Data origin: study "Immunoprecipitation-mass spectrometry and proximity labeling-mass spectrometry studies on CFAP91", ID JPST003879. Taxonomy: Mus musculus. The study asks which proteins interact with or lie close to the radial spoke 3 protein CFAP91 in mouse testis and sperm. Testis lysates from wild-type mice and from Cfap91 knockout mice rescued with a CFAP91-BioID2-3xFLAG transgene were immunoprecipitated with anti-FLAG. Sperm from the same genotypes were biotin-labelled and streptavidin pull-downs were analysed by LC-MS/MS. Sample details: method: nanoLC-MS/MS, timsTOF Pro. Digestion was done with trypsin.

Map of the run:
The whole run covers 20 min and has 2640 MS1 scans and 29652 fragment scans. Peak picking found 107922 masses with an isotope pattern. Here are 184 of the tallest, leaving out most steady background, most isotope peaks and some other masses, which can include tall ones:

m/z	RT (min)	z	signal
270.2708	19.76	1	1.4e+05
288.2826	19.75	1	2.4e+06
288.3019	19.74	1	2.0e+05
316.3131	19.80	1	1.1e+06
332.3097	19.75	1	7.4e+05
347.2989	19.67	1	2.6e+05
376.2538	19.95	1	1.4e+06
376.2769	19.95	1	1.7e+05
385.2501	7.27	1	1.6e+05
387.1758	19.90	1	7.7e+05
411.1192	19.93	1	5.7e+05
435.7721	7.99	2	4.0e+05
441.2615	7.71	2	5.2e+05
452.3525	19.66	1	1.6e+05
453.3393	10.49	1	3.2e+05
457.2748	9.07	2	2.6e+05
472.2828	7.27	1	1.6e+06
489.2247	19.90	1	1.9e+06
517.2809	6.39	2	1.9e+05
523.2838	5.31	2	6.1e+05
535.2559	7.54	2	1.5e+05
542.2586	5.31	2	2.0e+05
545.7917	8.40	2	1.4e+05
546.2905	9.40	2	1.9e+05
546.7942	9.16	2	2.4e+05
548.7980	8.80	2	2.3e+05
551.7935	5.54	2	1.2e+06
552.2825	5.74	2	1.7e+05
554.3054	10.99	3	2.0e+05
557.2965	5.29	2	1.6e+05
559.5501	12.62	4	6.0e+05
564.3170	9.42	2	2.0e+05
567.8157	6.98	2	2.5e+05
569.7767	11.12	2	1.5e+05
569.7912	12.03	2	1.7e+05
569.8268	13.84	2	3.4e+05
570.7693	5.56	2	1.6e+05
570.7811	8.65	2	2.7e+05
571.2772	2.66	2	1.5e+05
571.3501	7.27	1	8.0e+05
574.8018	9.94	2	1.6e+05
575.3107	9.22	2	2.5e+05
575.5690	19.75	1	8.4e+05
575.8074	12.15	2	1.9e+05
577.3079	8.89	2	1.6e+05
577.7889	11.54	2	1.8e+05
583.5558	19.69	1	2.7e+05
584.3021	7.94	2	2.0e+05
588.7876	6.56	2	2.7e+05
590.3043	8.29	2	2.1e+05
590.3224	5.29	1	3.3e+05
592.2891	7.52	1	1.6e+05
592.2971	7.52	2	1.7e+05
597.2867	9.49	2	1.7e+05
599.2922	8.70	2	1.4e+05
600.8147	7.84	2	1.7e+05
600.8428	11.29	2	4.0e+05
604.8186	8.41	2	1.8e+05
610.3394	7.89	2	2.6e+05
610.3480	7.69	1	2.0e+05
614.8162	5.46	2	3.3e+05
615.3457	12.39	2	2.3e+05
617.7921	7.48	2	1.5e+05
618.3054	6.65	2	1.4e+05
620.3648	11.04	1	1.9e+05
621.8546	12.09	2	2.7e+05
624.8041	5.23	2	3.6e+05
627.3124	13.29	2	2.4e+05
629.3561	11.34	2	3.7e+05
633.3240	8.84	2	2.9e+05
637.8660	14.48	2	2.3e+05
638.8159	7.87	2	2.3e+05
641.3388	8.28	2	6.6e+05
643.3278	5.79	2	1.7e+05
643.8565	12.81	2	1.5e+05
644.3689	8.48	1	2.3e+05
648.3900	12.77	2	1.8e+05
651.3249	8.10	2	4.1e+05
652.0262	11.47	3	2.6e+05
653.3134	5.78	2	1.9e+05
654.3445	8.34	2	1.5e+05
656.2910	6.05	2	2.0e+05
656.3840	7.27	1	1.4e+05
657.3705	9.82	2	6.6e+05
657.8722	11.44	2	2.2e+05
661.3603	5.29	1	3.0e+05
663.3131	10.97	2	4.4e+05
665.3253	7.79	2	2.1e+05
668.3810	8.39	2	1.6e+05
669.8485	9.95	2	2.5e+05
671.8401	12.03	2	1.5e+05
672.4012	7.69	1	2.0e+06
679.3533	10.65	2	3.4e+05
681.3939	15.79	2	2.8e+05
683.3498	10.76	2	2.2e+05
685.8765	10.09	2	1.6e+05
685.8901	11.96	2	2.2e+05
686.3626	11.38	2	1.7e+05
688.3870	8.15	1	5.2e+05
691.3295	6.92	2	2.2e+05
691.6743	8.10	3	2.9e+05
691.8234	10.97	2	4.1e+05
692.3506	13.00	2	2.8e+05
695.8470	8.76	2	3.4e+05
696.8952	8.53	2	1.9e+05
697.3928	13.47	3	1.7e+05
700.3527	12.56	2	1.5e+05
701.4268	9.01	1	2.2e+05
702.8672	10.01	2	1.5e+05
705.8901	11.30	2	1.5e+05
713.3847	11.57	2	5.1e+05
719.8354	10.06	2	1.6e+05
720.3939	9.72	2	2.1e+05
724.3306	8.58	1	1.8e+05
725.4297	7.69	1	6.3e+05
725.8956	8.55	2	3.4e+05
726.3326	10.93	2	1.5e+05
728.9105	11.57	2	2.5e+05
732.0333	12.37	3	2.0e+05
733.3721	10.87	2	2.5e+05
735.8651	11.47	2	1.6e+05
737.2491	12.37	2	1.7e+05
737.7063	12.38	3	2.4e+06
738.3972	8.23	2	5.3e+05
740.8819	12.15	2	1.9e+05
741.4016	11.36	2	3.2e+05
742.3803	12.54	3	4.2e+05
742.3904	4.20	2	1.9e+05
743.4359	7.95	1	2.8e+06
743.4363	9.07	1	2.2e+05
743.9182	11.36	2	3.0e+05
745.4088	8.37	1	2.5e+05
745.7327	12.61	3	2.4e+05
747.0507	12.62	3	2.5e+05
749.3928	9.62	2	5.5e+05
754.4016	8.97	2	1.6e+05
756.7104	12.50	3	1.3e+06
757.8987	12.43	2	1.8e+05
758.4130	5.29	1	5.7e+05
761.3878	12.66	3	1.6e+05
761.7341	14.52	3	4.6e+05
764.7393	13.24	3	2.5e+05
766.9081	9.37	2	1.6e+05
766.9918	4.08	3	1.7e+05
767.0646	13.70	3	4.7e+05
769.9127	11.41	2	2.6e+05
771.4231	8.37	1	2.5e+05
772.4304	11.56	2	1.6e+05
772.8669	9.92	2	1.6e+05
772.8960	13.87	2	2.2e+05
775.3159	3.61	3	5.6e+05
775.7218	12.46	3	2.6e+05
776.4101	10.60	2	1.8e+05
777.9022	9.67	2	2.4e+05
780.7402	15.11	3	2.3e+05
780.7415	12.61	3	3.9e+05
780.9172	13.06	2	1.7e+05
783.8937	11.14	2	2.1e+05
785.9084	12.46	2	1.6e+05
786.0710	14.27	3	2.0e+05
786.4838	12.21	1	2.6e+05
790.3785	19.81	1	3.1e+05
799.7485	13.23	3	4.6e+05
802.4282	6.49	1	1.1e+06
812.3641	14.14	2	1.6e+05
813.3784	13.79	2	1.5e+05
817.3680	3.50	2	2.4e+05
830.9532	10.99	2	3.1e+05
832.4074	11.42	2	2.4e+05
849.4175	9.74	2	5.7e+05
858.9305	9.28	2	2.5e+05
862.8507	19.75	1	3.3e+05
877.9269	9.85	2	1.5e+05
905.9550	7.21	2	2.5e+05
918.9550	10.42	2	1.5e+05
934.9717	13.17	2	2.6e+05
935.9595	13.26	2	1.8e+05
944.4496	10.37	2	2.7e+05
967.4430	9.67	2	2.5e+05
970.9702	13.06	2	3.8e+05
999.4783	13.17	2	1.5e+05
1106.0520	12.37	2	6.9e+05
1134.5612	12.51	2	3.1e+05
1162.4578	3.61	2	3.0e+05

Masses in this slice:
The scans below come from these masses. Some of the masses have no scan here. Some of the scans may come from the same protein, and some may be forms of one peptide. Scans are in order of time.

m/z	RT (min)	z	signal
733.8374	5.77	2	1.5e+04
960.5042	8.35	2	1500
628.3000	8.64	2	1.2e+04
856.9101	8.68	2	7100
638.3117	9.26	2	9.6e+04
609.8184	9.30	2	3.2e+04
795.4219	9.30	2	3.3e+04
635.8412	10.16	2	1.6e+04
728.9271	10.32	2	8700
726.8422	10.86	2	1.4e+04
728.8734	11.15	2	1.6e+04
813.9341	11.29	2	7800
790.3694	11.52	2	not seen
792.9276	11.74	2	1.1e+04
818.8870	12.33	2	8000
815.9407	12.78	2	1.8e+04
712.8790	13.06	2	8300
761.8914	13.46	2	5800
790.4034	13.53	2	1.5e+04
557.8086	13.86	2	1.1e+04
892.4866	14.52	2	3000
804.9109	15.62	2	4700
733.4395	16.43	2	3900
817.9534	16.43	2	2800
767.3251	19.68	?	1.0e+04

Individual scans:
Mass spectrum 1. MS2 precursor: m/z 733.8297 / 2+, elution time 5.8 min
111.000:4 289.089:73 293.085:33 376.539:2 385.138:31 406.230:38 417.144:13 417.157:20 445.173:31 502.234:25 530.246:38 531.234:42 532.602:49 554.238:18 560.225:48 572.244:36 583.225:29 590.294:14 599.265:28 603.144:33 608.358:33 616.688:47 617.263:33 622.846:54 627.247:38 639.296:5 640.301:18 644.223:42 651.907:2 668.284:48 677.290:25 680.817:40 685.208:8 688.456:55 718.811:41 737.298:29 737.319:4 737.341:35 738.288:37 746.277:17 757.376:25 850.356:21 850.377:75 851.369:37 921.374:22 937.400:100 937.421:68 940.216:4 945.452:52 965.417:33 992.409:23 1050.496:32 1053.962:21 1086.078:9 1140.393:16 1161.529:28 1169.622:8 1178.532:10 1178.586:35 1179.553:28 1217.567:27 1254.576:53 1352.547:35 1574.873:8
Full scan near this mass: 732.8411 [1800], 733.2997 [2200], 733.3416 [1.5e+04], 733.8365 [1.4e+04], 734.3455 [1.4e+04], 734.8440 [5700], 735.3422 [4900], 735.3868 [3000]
Proposed peptide: (+57.02)-AC(+57.02)QLSLNC(+57.02)NSSR
Reliability: tentative, 40%
What each peak is:
- 737.30: y6+
- 850.38: y7+ +L
- 937.42: y8+ +S
- 1050.50: y9+ +L
- 417.16: b3+ +(+57.02)-AC(+57.02)Q
- 530.25: b4+ +L
- 617.26: b5+ +S
- 1161.53: y10-NH3+
- 599.27: b5-H2O+

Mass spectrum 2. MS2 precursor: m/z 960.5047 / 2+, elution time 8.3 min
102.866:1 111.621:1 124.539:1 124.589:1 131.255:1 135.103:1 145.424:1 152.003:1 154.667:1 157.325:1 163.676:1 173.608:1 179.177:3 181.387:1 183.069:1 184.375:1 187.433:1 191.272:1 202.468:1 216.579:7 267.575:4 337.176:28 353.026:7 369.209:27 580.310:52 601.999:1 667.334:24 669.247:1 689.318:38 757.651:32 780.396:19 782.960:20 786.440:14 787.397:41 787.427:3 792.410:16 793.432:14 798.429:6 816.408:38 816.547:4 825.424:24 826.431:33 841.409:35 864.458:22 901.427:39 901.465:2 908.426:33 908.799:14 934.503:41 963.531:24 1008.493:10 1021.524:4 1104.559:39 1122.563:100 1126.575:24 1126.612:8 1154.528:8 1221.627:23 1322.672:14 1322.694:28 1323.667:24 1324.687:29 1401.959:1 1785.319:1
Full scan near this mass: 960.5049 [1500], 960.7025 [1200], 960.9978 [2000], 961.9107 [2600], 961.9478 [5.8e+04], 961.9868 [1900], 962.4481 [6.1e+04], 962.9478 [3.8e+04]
Proposed peptide: VTAPASATVTSAAGTSATISR
Reliability: good, 90%
What each peak is:
- 792.41: y8+
- 934.50: y10+ +AA
- 1021.52: y11+ +S
- 1122.56: y12+ +T
- 1221.63: y13+ +V
- 1322.69: y14+ +T
- 369.21: b4+
- 798.43: b9+
- 1104.56: y12-H2O+
- 816.41: y18-NH3++
- 580.31: b7-H2O+

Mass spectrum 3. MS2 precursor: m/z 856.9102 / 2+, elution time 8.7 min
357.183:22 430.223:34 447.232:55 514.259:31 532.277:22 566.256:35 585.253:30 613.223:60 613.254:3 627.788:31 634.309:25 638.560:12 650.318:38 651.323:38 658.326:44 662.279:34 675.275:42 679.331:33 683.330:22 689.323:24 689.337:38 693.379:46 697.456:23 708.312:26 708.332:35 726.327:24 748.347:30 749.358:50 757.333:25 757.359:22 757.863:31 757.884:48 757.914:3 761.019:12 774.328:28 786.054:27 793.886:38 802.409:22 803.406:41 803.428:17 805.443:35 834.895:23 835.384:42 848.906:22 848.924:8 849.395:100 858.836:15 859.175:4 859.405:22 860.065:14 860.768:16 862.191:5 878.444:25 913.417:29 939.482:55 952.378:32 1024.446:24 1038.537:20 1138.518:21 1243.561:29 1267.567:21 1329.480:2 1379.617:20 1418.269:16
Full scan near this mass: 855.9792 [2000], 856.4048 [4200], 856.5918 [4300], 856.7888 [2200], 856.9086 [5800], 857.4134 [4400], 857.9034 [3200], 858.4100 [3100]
Proposed peptide: (+57.02)-AAVDTC(+57.02)VHLNQWNK
Reliability: fair, 65%
What each peak is:
- 447.23: y3+ +WNK
- 689.34: y5+ +NQ
- 802.41: y6+ +L
- 939.48: y7+ +H
- 1038.54: y8+ +V
- 650.32: y10++ +TC(+57.02)
- 757.36: y12++ +VD
- 675.28: b6+
- 774.33: b7+ +V
- 1138.52: b10+ +HLN
- 748.35: y12-H2O++
- 757.86: y12++ isotope

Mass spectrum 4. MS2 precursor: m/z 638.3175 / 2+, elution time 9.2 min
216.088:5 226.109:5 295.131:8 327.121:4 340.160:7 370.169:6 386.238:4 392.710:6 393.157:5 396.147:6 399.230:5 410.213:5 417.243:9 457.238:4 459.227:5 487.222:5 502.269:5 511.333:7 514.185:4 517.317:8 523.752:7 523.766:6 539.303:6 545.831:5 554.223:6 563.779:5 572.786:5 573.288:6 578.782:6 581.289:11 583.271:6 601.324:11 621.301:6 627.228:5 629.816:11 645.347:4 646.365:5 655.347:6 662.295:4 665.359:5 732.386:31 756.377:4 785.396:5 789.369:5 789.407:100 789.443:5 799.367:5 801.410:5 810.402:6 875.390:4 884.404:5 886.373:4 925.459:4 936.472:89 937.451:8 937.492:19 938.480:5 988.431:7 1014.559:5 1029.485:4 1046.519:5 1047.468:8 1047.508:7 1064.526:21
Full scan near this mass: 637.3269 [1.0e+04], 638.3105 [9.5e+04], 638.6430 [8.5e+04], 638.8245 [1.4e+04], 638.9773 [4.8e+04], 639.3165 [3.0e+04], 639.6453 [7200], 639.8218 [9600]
Proposed peptide: (+57.02)-GPQFGSEVELR
Reliability: good, 85%
What each peak is:
- 417.24: y3+ +ELR
- 645.35: y5+ +EV
- 732.39: y6+ +S
- 789.41: y7+ +G
- 936.47: y8+ +F
- 1064.53: y9+ +Q
- 581.29: y10++ +P
- 340.16: b3+ +(+57.02)-GPQ
- 487.22: b4+ +F
- 988.43: b9+
- 399.23: y3-H2O+
- 1046.52: y9-H2O+
- 1047.51: y9-NH3+
- 523.77: y9-H2O++
- 572.79: y10-NH3++
- 573.29: y10-NH3++ isotope

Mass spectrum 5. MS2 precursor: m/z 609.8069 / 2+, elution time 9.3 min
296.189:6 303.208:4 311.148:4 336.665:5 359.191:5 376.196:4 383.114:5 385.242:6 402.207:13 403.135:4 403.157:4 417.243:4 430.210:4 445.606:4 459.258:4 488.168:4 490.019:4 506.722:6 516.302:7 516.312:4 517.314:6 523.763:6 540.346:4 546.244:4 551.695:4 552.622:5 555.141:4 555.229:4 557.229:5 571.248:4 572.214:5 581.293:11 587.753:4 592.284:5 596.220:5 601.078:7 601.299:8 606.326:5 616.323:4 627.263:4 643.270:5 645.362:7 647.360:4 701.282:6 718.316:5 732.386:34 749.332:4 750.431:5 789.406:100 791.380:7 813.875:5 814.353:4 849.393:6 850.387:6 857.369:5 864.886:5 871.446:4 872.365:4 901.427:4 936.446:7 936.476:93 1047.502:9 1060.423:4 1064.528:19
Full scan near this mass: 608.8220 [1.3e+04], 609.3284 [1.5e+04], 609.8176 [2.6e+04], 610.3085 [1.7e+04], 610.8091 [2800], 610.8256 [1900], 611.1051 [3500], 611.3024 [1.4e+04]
Compared with scan 4, the neutral mass is about 57.02 Da lighter. Shared peaks include that scan's y3+, y5+, y6+, y7+, y8+, y9+ and y10++. Moved by the same mass: that scan's b4+ to 430.21.
Proposed peptide: GPQFGSEVELR
Reliability: firm, 99%
What each peak is:
- 417.24: y3+ +ELR
- 516.31: y4+ +V
- 645.36: y5+ +E
- 732.39: y6+ +S
- 789.41: y7+ +G
- 936.48: y8+ +F
- 1064.53: y9+ +Q
- 581.29: y10++ +P
- 430.21: b4+
- 1047.50: y9-NH3+
- 523.76: y9-H2O++
- 557.23: b6-NH3+
- 601.30: prec-NH3++

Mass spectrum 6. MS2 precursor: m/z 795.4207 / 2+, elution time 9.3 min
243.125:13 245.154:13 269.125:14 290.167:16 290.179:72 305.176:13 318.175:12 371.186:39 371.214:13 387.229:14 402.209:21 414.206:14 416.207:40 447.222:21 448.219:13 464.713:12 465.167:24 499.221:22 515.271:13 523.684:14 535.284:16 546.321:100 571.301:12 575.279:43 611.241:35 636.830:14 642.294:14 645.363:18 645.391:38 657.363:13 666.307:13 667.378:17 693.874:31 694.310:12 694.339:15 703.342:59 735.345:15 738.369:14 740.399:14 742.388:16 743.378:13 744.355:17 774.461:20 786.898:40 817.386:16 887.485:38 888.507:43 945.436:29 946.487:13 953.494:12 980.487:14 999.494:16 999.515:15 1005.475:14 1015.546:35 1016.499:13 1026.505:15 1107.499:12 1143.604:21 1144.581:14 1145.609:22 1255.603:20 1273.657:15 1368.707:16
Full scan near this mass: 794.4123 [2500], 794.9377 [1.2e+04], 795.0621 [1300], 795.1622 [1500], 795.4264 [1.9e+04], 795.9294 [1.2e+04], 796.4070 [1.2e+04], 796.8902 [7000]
Proposed peptide: GLTGPIGPPGPAGANGEK
Reliability: tentative, 60%
What each peak is:
- 447.22: y4+
- 575.28: y6+ +GA
- 743.38: y8+ +PA
- 1015.55: b12+
- 1143.60: b14+ +GA
- 786.90: prec-NH3++

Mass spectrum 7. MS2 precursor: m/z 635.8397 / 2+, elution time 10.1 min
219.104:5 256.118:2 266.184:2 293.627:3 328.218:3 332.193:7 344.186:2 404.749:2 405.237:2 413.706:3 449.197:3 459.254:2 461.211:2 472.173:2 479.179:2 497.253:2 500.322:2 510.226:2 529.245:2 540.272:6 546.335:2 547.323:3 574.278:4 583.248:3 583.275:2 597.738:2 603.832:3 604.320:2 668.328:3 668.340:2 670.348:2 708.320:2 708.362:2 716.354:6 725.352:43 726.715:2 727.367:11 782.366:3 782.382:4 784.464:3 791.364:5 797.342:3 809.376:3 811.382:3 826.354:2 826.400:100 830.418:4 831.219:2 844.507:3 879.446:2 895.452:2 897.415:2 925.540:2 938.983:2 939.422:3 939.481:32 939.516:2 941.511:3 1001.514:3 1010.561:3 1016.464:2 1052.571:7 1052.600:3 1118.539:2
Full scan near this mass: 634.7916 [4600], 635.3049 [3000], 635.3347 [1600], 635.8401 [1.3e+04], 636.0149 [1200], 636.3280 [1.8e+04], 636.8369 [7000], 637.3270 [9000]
Proposed peptide: AFIITGQTYTR
Reliability: firm, 99%
What each peak is:
- 540.27: y4+
- 668.34: y5+ +Q
- 725.35: y6+ +G
- 826.40: y7+ +T
- 413.71: y7++
- 939.48: y8+ +I
- 1052.57: y9+ +I
- 332.19: b3+ +AFI
- 546.34: b5+ +IT
- 708.32: y6-NH3+
- 809.38: y7-NH3+

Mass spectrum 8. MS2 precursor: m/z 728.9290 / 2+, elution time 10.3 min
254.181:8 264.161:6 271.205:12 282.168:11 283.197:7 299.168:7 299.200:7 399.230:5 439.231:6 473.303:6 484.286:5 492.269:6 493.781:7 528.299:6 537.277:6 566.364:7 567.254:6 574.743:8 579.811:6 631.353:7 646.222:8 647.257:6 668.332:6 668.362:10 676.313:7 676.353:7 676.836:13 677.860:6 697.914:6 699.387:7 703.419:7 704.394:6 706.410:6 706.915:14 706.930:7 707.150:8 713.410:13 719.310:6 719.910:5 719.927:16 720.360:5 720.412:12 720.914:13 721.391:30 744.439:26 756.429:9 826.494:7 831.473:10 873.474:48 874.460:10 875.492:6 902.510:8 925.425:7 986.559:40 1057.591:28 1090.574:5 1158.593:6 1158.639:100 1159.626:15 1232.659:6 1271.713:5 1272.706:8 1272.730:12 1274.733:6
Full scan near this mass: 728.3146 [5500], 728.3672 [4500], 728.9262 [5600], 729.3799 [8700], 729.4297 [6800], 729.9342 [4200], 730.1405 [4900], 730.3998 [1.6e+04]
Proposed peptide: (+57.02)-KLTALEINQITR
Reliability: tentative, 60%
Also possible: K(+57.02)LTALEINQITR - speculative, 25%
What each peak is, assuming the first:
- 631.35: y5+
- 744.44: y6+ +I
- 873.47: y7+ +E
- 986.56: y8+ +L
- 493.78: y8++
- 1057.59: y9+ +A
- 1158.64: y10+ +T
- 1271.71: y11+ +L
- 299.20: b2+ +(+57.02)-KL
- 713.41: b6+
- 826.49: b7+ +I
- 566.36: b5-H2O+
- 719.93: prec-H2O++
- 720.41: prec-NH3++
- 720.91: prec-NH3++ isotope
- 1272.71: y11+ isotope

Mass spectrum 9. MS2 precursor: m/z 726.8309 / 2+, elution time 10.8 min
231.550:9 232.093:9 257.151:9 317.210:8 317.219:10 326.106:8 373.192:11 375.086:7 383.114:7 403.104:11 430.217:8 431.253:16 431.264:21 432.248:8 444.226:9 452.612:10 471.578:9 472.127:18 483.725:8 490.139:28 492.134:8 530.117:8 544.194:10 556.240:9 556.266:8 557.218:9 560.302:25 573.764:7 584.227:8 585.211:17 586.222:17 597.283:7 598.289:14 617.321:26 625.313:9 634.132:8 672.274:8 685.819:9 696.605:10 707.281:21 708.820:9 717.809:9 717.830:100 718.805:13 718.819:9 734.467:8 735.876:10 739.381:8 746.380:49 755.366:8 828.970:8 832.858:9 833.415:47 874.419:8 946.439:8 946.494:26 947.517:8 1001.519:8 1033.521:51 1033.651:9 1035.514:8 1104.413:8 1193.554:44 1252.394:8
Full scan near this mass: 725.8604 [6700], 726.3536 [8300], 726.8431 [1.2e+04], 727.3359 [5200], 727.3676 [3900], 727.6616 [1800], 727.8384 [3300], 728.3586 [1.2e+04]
Proposed peptide: QMC(+57.02)SLSWEGGGLK
Reliability: firm, 99%
What each peak is:
- 317.22: y3+ +GLK
- 431.26: y5+ +GG
- 560.30: y6+ +E
- 746.38: y7+ +W
- 833.42: y8+ +S
- 946.49: y9+ +L
- 1033.52: y10+ +S
- 1193.55: y11+ +C(+57.02)
- 597.28: y11++
- 707.28: b6+
- 403.10: b3-NH3+
- 490.14: b4-NH3+
- 717.83: prec-H2O++

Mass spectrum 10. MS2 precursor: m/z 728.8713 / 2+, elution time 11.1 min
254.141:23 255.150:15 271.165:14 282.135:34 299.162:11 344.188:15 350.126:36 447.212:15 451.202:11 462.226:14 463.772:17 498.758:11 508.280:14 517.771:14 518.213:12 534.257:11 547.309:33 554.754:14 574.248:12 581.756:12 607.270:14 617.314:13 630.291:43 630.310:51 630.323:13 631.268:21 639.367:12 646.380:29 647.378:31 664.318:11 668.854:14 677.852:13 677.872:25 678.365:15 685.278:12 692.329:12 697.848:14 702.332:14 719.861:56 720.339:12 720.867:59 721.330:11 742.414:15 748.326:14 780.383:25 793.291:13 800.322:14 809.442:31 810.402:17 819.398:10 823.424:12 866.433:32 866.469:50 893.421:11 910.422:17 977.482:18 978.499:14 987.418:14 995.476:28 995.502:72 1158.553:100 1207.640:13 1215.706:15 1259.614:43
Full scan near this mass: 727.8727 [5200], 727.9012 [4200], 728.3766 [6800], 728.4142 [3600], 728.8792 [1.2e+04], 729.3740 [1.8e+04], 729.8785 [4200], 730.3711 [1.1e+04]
Proposed peptide: (+57.02)-QLYEGYVDTALK
Reliability: fair, 70%
What each peak is:
- 547.31: y5+
- 646.38: y6+ +V
- 809.44: y7+ +Y
- 866.47: y8+ +G
- 995.50: y9+ +E
- 1158.55: y10+ +Y
- 462.23: b3+ +(+57.02)-QLY
- 910.42: b7+
- 977.48: y9-H2O+
- 574.25: b4-NH3+
- 630.29: b5-H2O+
- 631.27: b5-NH3+
- 893.42: b7-NH3+
- 719.86: prec-H2O++

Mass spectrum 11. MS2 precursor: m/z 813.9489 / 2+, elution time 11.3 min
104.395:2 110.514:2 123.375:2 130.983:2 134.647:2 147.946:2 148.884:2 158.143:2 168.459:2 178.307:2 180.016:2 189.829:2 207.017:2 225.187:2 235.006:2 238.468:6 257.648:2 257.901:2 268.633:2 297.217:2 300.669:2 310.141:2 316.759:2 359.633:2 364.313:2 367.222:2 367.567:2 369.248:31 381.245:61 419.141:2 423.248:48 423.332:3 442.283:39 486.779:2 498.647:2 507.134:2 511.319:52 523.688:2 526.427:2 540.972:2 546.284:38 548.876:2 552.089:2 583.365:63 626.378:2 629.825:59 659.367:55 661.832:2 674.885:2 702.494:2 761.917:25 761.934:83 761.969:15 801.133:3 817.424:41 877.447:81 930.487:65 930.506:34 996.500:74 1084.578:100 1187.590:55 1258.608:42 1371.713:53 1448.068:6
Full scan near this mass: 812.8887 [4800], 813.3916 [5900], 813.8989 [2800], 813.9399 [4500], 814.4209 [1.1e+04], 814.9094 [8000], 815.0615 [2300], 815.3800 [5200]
Proposed peptide: (+57.02)-VVLAAADLGTEAGVQR
Reliability: speculative, 35%
What each peak is:
- 817.42: y8+
- 930.51: y9+ +L
- 1187.59: y12+ +AAD
- 629.83: y13++ +A
- 1371.71: y14+ +L
- 369.25: b3+ +(+57.02)-VVL
- 511.32: b5+ +AA

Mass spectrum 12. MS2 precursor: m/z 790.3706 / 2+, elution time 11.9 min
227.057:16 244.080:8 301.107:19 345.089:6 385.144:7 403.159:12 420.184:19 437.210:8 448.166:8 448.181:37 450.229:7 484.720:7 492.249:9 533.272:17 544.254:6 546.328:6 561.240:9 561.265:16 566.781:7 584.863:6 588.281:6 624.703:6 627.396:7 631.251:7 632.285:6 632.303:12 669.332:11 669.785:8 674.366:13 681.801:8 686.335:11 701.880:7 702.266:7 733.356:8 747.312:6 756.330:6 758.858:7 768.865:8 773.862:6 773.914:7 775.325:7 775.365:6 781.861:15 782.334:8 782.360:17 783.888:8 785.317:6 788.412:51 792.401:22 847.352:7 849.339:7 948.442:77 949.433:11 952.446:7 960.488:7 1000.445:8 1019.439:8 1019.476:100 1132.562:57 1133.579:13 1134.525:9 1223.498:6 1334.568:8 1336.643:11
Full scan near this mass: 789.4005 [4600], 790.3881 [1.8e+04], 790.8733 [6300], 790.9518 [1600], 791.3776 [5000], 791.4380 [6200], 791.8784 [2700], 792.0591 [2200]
Proposed peptide: DQGFIAC(+57.02)GGEDGLLK
Reliability: good, 90%
What each peak is:
- 674.37: y6+
- 788.41: y8+ +GG
- 948.44: y9+ +C(+57.02)
- 1019.48: y10+ +A
- 1132.56: y11+ +I
- 566.78: y11++
- 1336.64: y13+ +GF
- 448.18: b4+
- 561.27: b5+ +I
- 632.30: b6+ +A
- 420.18: a4+
- 533.27: a5+
- 781.86: prec-NH3++
- 782.36: prec-NH3++ isotope

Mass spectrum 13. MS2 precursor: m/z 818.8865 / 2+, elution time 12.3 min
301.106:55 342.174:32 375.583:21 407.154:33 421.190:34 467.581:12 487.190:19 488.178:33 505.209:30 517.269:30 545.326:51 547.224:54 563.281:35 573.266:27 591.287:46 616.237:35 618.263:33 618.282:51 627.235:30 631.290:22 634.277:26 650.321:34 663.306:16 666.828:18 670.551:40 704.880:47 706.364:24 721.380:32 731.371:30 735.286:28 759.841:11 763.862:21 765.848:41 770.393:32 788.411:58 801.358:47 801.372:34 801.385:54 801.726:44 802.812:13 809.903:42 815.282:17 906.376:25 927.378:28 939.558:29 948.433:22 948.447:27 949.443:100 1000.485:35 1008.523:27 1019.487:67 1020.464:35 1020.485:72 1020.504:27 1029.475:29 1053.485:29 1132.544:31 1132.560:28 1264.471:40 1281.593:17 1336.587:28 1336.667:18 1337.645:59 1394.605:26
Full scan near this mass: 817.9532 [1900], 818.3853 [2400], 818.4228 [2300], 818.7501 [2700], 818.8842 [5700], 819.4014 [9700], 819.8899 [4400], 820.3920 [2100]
Proposed peptide: (+57.02)-DQGFIAC(+57.02)GGEDGLLK
Reliability: speculative, 30%
Also possible: D(+57.02)QGFIAC(+57.02)GGEDGLLK - speculative, 25%
What each peak is, assuming the first:
- 545.33: y5+
- 788.41: y8+ +GGE
- 948.45: y9+ +C(+57.02)
- 1019.49: y10+ +A
- 1132.56: y11+ +I
- 1336.67: y13+ +GF
- 505.21: b4+
- 618.28: b5+ +I
- 906.38: b8+ +AC(+57.02)G
- 1264.47: b12+
- 770.39: y8-H2O+
- 487.19: b4-H2O+
- 488.18: b4-NH3+
- 1020.49: y10+ isotope

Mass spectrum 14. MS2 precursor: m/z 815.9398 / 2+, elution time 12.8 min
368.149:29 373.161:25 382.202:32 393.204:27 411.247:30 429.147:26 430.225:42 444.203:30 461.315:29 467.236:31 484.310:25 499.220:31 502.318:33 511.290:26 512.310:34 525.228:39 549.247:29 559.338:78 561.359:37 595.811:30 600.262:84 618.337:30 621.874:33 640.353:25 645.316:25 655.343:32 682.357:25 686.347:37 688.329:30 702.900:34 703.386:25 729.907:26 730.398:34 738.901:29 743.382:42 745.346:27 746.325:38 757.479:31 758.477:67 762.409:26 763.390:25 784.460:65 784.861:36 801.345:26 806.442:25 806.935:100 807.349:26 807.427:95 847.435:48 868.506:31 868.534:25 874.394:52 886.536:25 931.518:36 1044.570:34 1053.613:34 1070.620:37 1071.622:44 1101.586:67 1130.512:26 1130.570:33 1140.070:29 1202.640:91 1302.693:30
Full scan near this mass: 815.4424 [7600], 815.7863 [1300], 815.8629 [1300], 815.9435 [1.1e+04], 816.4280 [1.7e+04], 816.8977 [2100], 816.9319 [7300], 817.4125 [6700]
Proposed peptide: (+57.02)-VTDSTGQQVVGELLK
Reliability: tentative, 40%
What each peak is:
- 502.32: y4+
- 559.34: y5+ +G
- 757.48: y7+ +VV
- 1070.62: y10+ +GQQ
- 746.33: b7+
- 874.39: b8+ +Q
- 484.31: y4-H2O+
- 868.51: y8-NH3+
- 1053.61: y10-NH3+
- 600.26: b6-H2O+
- 806.94: prec-H2O++
- 807.43: prec-NH3++
- 1071.62: y10+ isotope

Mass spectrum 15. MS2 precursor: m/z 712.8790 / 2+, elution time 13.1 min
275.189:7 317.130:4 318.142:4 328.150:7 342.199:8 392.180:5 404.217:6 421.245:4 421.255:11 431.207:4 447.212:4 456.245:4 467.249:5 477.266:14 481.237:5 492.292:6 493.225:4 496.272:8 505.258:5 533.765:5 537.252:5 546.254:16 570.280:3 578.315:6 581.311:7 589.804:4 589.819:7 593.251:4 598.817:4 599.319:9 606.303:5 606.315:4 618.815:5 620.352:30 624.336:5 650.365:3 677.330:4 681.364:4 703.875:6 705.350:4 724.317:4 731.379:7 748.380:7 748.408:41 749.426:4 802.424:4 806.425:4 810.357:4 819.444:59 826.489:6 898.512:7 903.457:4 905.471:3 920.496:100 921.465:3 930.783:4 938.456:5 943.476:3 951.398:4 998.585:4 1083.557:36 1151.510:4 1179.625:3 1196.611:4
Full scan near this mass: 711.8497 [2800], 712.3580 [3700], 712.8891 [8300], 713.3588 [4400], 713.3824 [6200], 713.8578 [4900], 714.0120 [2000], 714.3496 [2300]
Proposed peptide: LDLYTAQQAFVR
Reliability: firm, 99%
What each peak is:
- 421.26: y3+ +FVR
- 492.29: y4+ +A
- 620.35: y5+ +Q
- 748.41: y6+ +Q
- 819.44: y7+ +A
- 920.50: y8+ +T
- 1083.56: y9+ +Y
- 598.82: y10++ +L
- 342.20: b3+ +LDL
- 505.26: b4+ +Y
- 606.32: b5+ +T
- 731.38: y6-NH3+
- 802.42: y7-NH3+
- 903.46: y8-NH3+
- 533.77: y9-NH3++
- 1179.63: y10-NH3+
- 589.82: y10-H2O++
- 578.32: a5+
- 703.88: prec-H2O++
- 392.18: internal DLY
- 493.23: internal DLYT

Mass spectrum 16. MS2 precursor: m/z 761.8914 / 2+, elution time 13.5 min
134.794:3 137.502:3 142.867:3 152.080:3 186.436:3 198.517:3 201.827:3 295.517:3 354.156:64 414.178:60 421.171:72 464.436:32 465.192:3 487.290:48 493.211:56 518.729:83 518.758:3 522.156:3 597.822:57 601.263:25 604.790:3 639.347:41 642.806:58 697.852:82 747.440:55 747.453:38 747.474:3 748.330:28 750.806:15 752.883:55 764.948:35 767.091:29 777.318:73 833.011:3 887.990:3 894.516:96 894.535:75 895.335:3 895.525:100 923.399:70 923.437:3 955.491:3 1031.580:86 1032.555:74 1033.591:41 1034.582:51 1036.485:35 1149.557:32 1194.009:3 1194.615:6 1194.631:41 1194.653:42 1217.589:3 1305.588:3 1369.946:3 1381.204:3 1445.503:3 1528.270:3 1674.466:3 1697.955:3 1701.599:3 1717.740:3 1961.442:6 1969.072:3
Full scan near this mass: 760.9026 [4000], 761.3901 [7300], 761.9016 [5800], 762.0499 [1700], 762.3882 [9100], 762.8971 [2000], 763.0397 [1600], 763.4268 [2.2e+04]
Proposed peptide: GAEAYHFFILAQR
Reliability: firm, 99%
What each peak is:
- 487.29: y4+
- 747.45: y6+ +FI
- 894.52: y7+ +F
- 1031.58: y8+ +H
- 1194.63: y9+ +Y
- 597.82: y9++
- 697.85: y11++ +EA
- 923.40: b8+
- 1036.49: b9+ +I
- 518.76: b9++
- 1149.56: b10+ +L
- 752.88: prec-H2O++
- 895.53: y7+ isotope

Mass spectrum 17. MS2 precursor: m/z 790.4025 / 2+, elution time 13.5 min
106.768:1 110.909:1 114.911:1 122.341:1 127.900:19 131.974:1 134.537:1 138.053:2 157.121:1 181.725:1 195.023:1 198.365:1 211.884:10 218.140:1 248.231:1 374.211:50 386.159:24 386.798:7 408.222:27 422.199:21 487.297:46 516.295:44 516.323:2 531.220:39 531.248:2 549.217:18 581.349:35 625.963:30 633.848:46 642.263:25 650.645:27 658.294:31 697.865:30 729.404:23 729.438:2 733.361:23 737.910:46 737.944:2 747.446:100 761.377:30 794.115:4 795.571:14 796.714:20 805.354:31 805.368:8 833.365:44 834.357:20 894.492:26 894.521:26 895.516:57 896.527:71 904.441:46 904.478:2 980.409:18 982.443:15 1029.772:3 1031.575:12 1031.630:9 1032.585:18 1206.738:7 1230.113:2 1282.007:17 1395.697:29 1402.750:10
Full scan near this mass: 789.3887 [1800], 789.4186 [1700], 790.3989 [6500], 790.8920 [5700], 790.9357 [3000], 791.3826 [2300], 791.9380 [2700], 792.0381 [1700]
Compared with scan 16, this peptide measures about 57.02 Da heavier. Recurring here: that scan's y4+, y6+, y7+, y8+ and y11++. Shifted by that mass: scan 16's b8+ to 980.41.
Proposed peptide: (+57.02)-GAEAYHFFILAQR
Reliability: tentative, 55%
What each peak is:
- 374.21: y3+ +AQR
- 487.30: y4+ +L
- 747.45: y6+ +FI
- 894.52: y7+ +F
- 1031.58: y8+ +H
- 516.30: y8++
- 697.87: y11++ +EAY
- 386.16: b4+
- 833.37: b7+ +YHF
- 980.41: b8+ +F
- 531.22: b5-H2O+
- 805.35: a7+

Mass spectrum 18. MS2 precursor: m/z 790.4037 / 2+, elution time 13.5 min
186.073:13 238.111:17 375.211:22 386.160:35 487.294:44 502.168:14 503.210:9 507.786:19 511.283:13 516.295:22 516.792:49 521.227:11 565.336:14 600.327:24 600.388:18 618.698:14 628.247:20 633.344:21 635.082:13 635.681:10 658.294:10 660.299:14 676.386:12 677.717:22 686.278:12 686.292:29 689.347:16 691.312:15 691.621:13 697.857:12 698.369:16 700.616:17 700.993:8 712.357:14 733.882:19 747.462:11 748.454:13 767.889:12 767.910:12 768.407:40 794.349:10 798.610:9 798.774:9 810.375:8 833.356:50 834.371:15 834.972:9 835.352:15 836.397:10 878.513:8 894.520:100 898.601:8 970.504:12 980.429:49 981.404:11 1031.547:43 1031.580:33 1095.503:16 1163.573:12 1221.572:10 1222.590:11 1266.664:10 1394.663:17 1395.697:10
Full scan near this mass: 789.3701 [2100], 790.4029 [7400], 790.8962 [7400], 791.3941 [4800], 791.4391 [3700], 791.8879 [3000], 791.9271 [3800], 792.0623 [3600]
Against scan 16, this peptide measures about 57.02 Da heavier. The peaks in common include that scan's y4+, y6+, y7+, y8+ and y11++. Shifted by that mass: that scan's b8+ to 980.43.
Proposed peptide: (+57.02)-GAEAYHFFILAQR
Reliability: fair, 65%
What each peak is:
- 487.29: y4+
- 600.39: y5+ +I
- 747.46: y6+ +F
- 894.52: y7+ +F
- 1031.58: y8+ +H
- 516.30: y8++
- 633.34: y10++ +AY
- 697.86: y11++ +E
- 386.16: b4+
- 686.29: b6+ +YH
- 833.36: b7+ +F
- 980.43: b8+ +F
- 507.79: y8-NH3++
- 689.35: y11-NH3++
- 658.29: a6+

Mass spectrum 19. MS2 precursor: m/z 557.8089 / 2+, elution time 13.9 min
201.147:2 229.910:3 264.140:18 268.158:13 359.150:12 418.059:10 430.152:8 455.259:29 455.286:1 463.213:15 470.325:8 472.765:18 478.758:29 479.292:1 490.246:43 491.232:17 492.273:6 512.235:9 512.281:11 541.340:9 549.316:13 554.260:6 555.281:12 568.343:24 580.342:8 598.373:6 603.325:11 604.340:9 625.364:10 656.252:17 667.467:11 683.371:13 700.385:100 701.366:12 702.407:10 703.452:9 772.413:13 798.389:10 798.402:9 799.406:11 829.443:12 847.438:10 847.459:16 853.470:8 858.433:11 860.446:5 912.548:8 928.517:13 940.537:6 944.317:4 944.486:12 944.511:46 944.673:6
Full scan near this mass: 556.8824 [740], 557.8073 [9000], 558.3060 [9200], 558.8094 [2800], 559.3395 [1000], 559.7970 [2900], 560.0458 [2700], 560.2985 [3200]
Proposed peptide: (+57.02)-LPFPIIDDK
Reliability: good, 85%
What each peak is:
- 490.25: y4+
- 603.33: y5+ +I
- 700.39: y6+ +P
- 847.46: y7+ +F
- 944.51: y8+ +P
- 472.77: y8++
- 268.16: b2+ +(+57.02)-LP
- 512.28: b4+ +FP
- 625.36: b5+ +I
- 853.47: b7+ +ID
- 359.15: y3-H2O+
- 683.37: y6-NH3+
- 829.44: y7-H2O+
- 455.26: internal PFPI
- 568.34: internal PFPII

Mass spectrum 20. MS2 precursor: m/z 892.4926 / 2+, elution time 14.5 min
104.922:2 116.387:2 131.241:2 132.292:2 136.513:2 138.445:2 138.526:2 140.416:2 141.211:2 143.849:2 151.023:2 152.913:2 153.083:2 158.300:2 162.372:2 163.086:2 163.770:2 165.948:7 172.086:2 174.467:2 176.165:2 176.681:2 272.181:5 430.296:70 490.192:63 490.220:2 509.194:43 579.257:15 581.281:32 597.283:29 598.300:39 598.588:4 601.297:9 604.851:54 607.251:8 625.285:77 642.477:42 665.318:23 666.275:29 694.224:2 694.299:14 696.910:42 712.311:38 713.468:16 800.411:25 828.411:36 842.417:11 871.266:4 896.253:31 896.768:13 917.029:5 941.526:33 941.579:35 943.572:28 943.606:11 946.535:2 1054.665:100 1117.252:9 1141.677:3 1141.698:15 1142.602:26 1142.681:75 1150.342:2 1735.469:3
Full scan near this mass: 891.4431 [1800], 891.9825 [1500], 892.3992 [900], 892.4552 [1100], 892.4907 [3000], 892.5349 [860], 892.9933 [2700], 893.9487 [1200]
Proposed peptide: EPETSVSLNNAVIVLAK
Reliability: good, 90%
What each peak is:
- 430.30: y4+
- 941.58: y9+
- 1054.67: y10+ +L
- 1141.70: y11+ +S
- 625.29: b6-H2O+
- 712.31: b7-H2O+

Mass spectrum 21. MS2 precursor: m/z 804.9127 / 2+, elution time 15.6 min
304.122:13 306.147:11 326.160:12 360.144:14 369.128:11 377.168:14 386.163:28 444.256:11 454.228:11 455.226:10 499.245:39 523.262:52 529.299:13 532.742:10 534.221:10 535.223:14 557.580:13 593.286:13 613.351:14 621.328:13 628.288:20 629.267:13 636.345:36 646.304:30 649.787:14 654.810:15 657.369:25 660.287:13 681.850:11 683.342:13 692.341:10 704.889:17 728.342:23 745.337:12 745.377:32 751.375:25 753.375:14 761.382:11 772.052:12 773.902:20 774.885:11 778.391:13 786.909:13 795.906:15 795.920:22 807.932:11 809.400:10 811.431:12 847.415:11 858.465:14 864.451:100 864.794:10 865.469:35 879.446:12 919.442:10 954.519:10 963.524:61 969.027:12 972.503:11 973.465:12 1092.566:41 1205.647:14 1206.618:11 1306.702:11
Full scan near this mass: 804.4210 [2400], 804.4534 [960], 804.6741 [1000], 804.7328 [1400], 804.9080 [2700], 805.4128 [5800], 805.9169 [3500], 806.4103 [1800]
Proposed peptide: SNTTLEVLDLSFNR
Reliability: firm, 99%
What each peak is:
- 523.26: y4+
- 636.35: y5+ +L
- 751.38: y6+ +D
- 864.45: y7+ +L
- 963.52: y8+ +V
- 1092.57: y9+ +E
- 1205.65: y10+ +L
- 1306.70: y11+ +T
- 646.30: b6+
- 745.38: b7+ +V
- 858.47: b8+ +L
- 973.47: b9+ +D
- 847.42: y7-NH3+
- 386.16: b4-H2O+
- 499.25: b5-H2O+
- 628.29: b6-H2O+
- 629.27: b6-NH3+
- 728.34: b7-NH3+
- 795.91: prec-H2O++

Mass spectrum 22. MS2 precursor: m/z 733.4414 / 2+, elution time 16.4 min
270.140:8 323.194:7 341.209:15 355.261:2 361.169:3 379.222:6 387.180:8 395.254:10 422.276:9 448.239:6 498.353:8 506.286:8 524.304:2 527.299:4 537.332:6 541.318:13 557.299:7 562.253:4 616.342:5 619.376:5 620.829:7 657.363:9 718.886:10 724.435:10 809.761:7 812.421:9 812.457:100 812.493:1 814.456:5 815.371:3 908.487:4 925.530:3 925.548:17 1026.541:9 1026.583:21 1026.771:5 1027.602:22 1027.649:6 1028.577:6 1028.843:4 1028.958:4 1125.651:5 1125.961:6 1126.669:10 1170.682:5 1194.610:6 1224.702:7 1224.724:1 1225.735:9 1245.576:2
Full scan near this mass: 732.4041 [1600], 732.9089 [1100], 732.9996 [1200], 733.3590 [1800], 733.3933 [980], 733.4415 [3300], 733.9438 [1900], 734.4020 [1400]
Proposed peptide: QLVVTLPVALADAR
Reliability: good, 90%
What each peak is:
- 616.34: y6+
- 812.46: y8+ +PV
- 925.55: y9+ +L
- 1026.58: y10+ +T
- 1125.65: y11+ +V
- 1224.72: y12+ +V
- 527.30: y5-H2O+
- 422.28: b4-H2O+
- 524.30: b5-NH3+
- 724.44: prec-H2O++

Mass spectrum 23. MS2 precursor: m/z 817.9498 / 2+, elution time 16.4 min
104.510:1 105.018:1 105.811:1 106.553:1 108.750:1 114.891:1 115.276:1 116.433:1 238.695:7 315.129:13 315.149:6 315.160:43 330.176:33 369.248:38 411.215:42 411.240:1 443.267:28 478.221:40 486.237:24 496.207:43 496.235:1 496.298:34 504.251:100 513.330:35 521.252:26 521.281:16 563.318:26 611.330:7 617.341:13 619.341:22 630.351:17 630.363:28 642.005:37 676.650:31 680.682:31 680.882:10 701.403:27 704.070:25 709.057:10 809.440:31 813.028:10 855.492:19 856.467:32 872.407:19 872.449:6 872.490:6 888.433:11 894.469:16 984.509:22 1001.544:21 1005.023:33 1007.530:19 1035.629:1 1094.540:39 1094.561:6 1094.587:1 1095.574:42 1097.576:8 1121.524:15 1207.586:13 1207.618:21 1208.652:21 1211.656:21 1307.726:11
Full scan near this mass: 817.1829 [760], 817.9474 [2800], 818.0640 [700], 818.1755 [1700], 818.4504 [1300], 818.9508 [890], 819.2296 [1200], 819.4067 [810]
Proposed peptide: TNLVLSNIYIWGNK
Reliability: good, 90%
What each peak is:
- 504.25: y4+
- 617.34: y5+ +I
- 1007.53: y8+ +NIY
- 1094.56: y9+ +S
- 855.49: b8+
- 701.40: y12-H2O++
- 809.44: prec-NH3++

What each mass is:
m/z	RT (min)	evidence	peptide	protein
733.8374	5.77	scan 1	(+57.02)-AC(+57.02)QLSLNC(+57.02)NSSR (only a guess)	Wdr35, if the peptide is right
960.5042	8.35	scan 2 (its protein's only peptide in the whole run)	VTAPASATVTSAAGTSATISR	Sprtn (rests on one peptide)
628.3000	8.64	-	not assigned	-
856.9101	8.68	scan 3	(+57.02)-AAVDTC(+57.02)VHLNQWNK (uncertain)	Wdr35, if the peptide is right
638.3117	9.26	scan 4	(+57.02)-GPQFGSEVELR	Ace
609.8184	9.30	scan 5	GPQFGSEVELR	Ace
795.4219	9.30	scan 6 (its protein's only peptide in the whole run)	GLTGPIGPPGPAGANGEK (uncertain)	Col2a1, if the peptide is right (rests on one peptide)
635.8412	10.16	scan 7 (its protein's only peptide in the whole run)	AFIITGQTYTR	Adsl (rests on one peptide)
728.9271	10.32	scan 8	(+57.02)-KLTALEINQITR (site uncertain)	Wdr35
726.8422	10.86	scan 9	QMC(+57.02)SLSWEGGGLK	Wdr35
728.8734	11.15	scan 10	(+57.02)-QLYEGYVDTALK (uncertain)	Wdr35, if the peptide is right
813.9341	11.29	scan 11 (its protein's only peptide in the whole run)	(+57.02)-VVLAAADLGTEAGVQR (only a guess)	Spr, if the peptide is right (rests on one peptide)
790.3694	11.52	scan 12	DQGFIAC(+57.02)GGEDGLLK	Wdr35
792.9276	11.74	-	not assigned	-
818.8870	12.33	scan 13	(+57.02)-DQGFIAC(+57.02)GGEDGLLK (only a guess)	Wdr35, if the peptide is right
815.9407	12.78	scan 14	(+57.02)-VTDSTGQQVVGELLK (only a guess)	Wdr35, if the peptide is right
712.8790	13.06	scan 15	LDLYTAQQAFVR	Wdr35
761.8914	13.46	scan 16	GAEAYHFFILAQR	Wdr35
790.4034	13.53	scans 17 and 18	(+57.02)-GAEAYHFFILAQR (uncertain)	Wdr35, if the peptide is right
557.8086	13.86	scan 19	(+57.02)-LPFPIIDDK	Prdx6
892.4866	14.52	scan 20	EPETSVSLNNAVIVLAK	Dnaaf2
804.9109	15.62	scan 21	SNTTLEVLDLSFNR	Lrrc34
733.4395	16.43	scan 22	QLVVTLPVALADAR	Dnaaf2
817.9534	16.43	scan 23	TNLVLSNIYIWGNK	Lrrc34
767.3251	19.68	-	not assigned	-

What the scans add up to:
- Scans 8, 9, 12, 15 and 16: 5 peptides of WD repeat-containing protein 35 (Wdr35, Q8BND3). These scans cover residues 25-39, 305-317, 459-470, 710-721 and 1026-1038 of its 1181 residues. Scans 1, 3, 10, 13, 14, 17 and 18 may belong here too.
- Scans 20 and 22: 2 peptides of Protein kintoun (Dnaaf2, Q8BPI1). These scans cover residues 345-358 and 561-577 of its 814 residues.
- Scans 21 and 23: 2 peptides of Leucine-rich repeat-containing protein 34 (Lrrc34, Q9DAM1). These scans cover residues 271-284 and 328-341 of its 415 residues.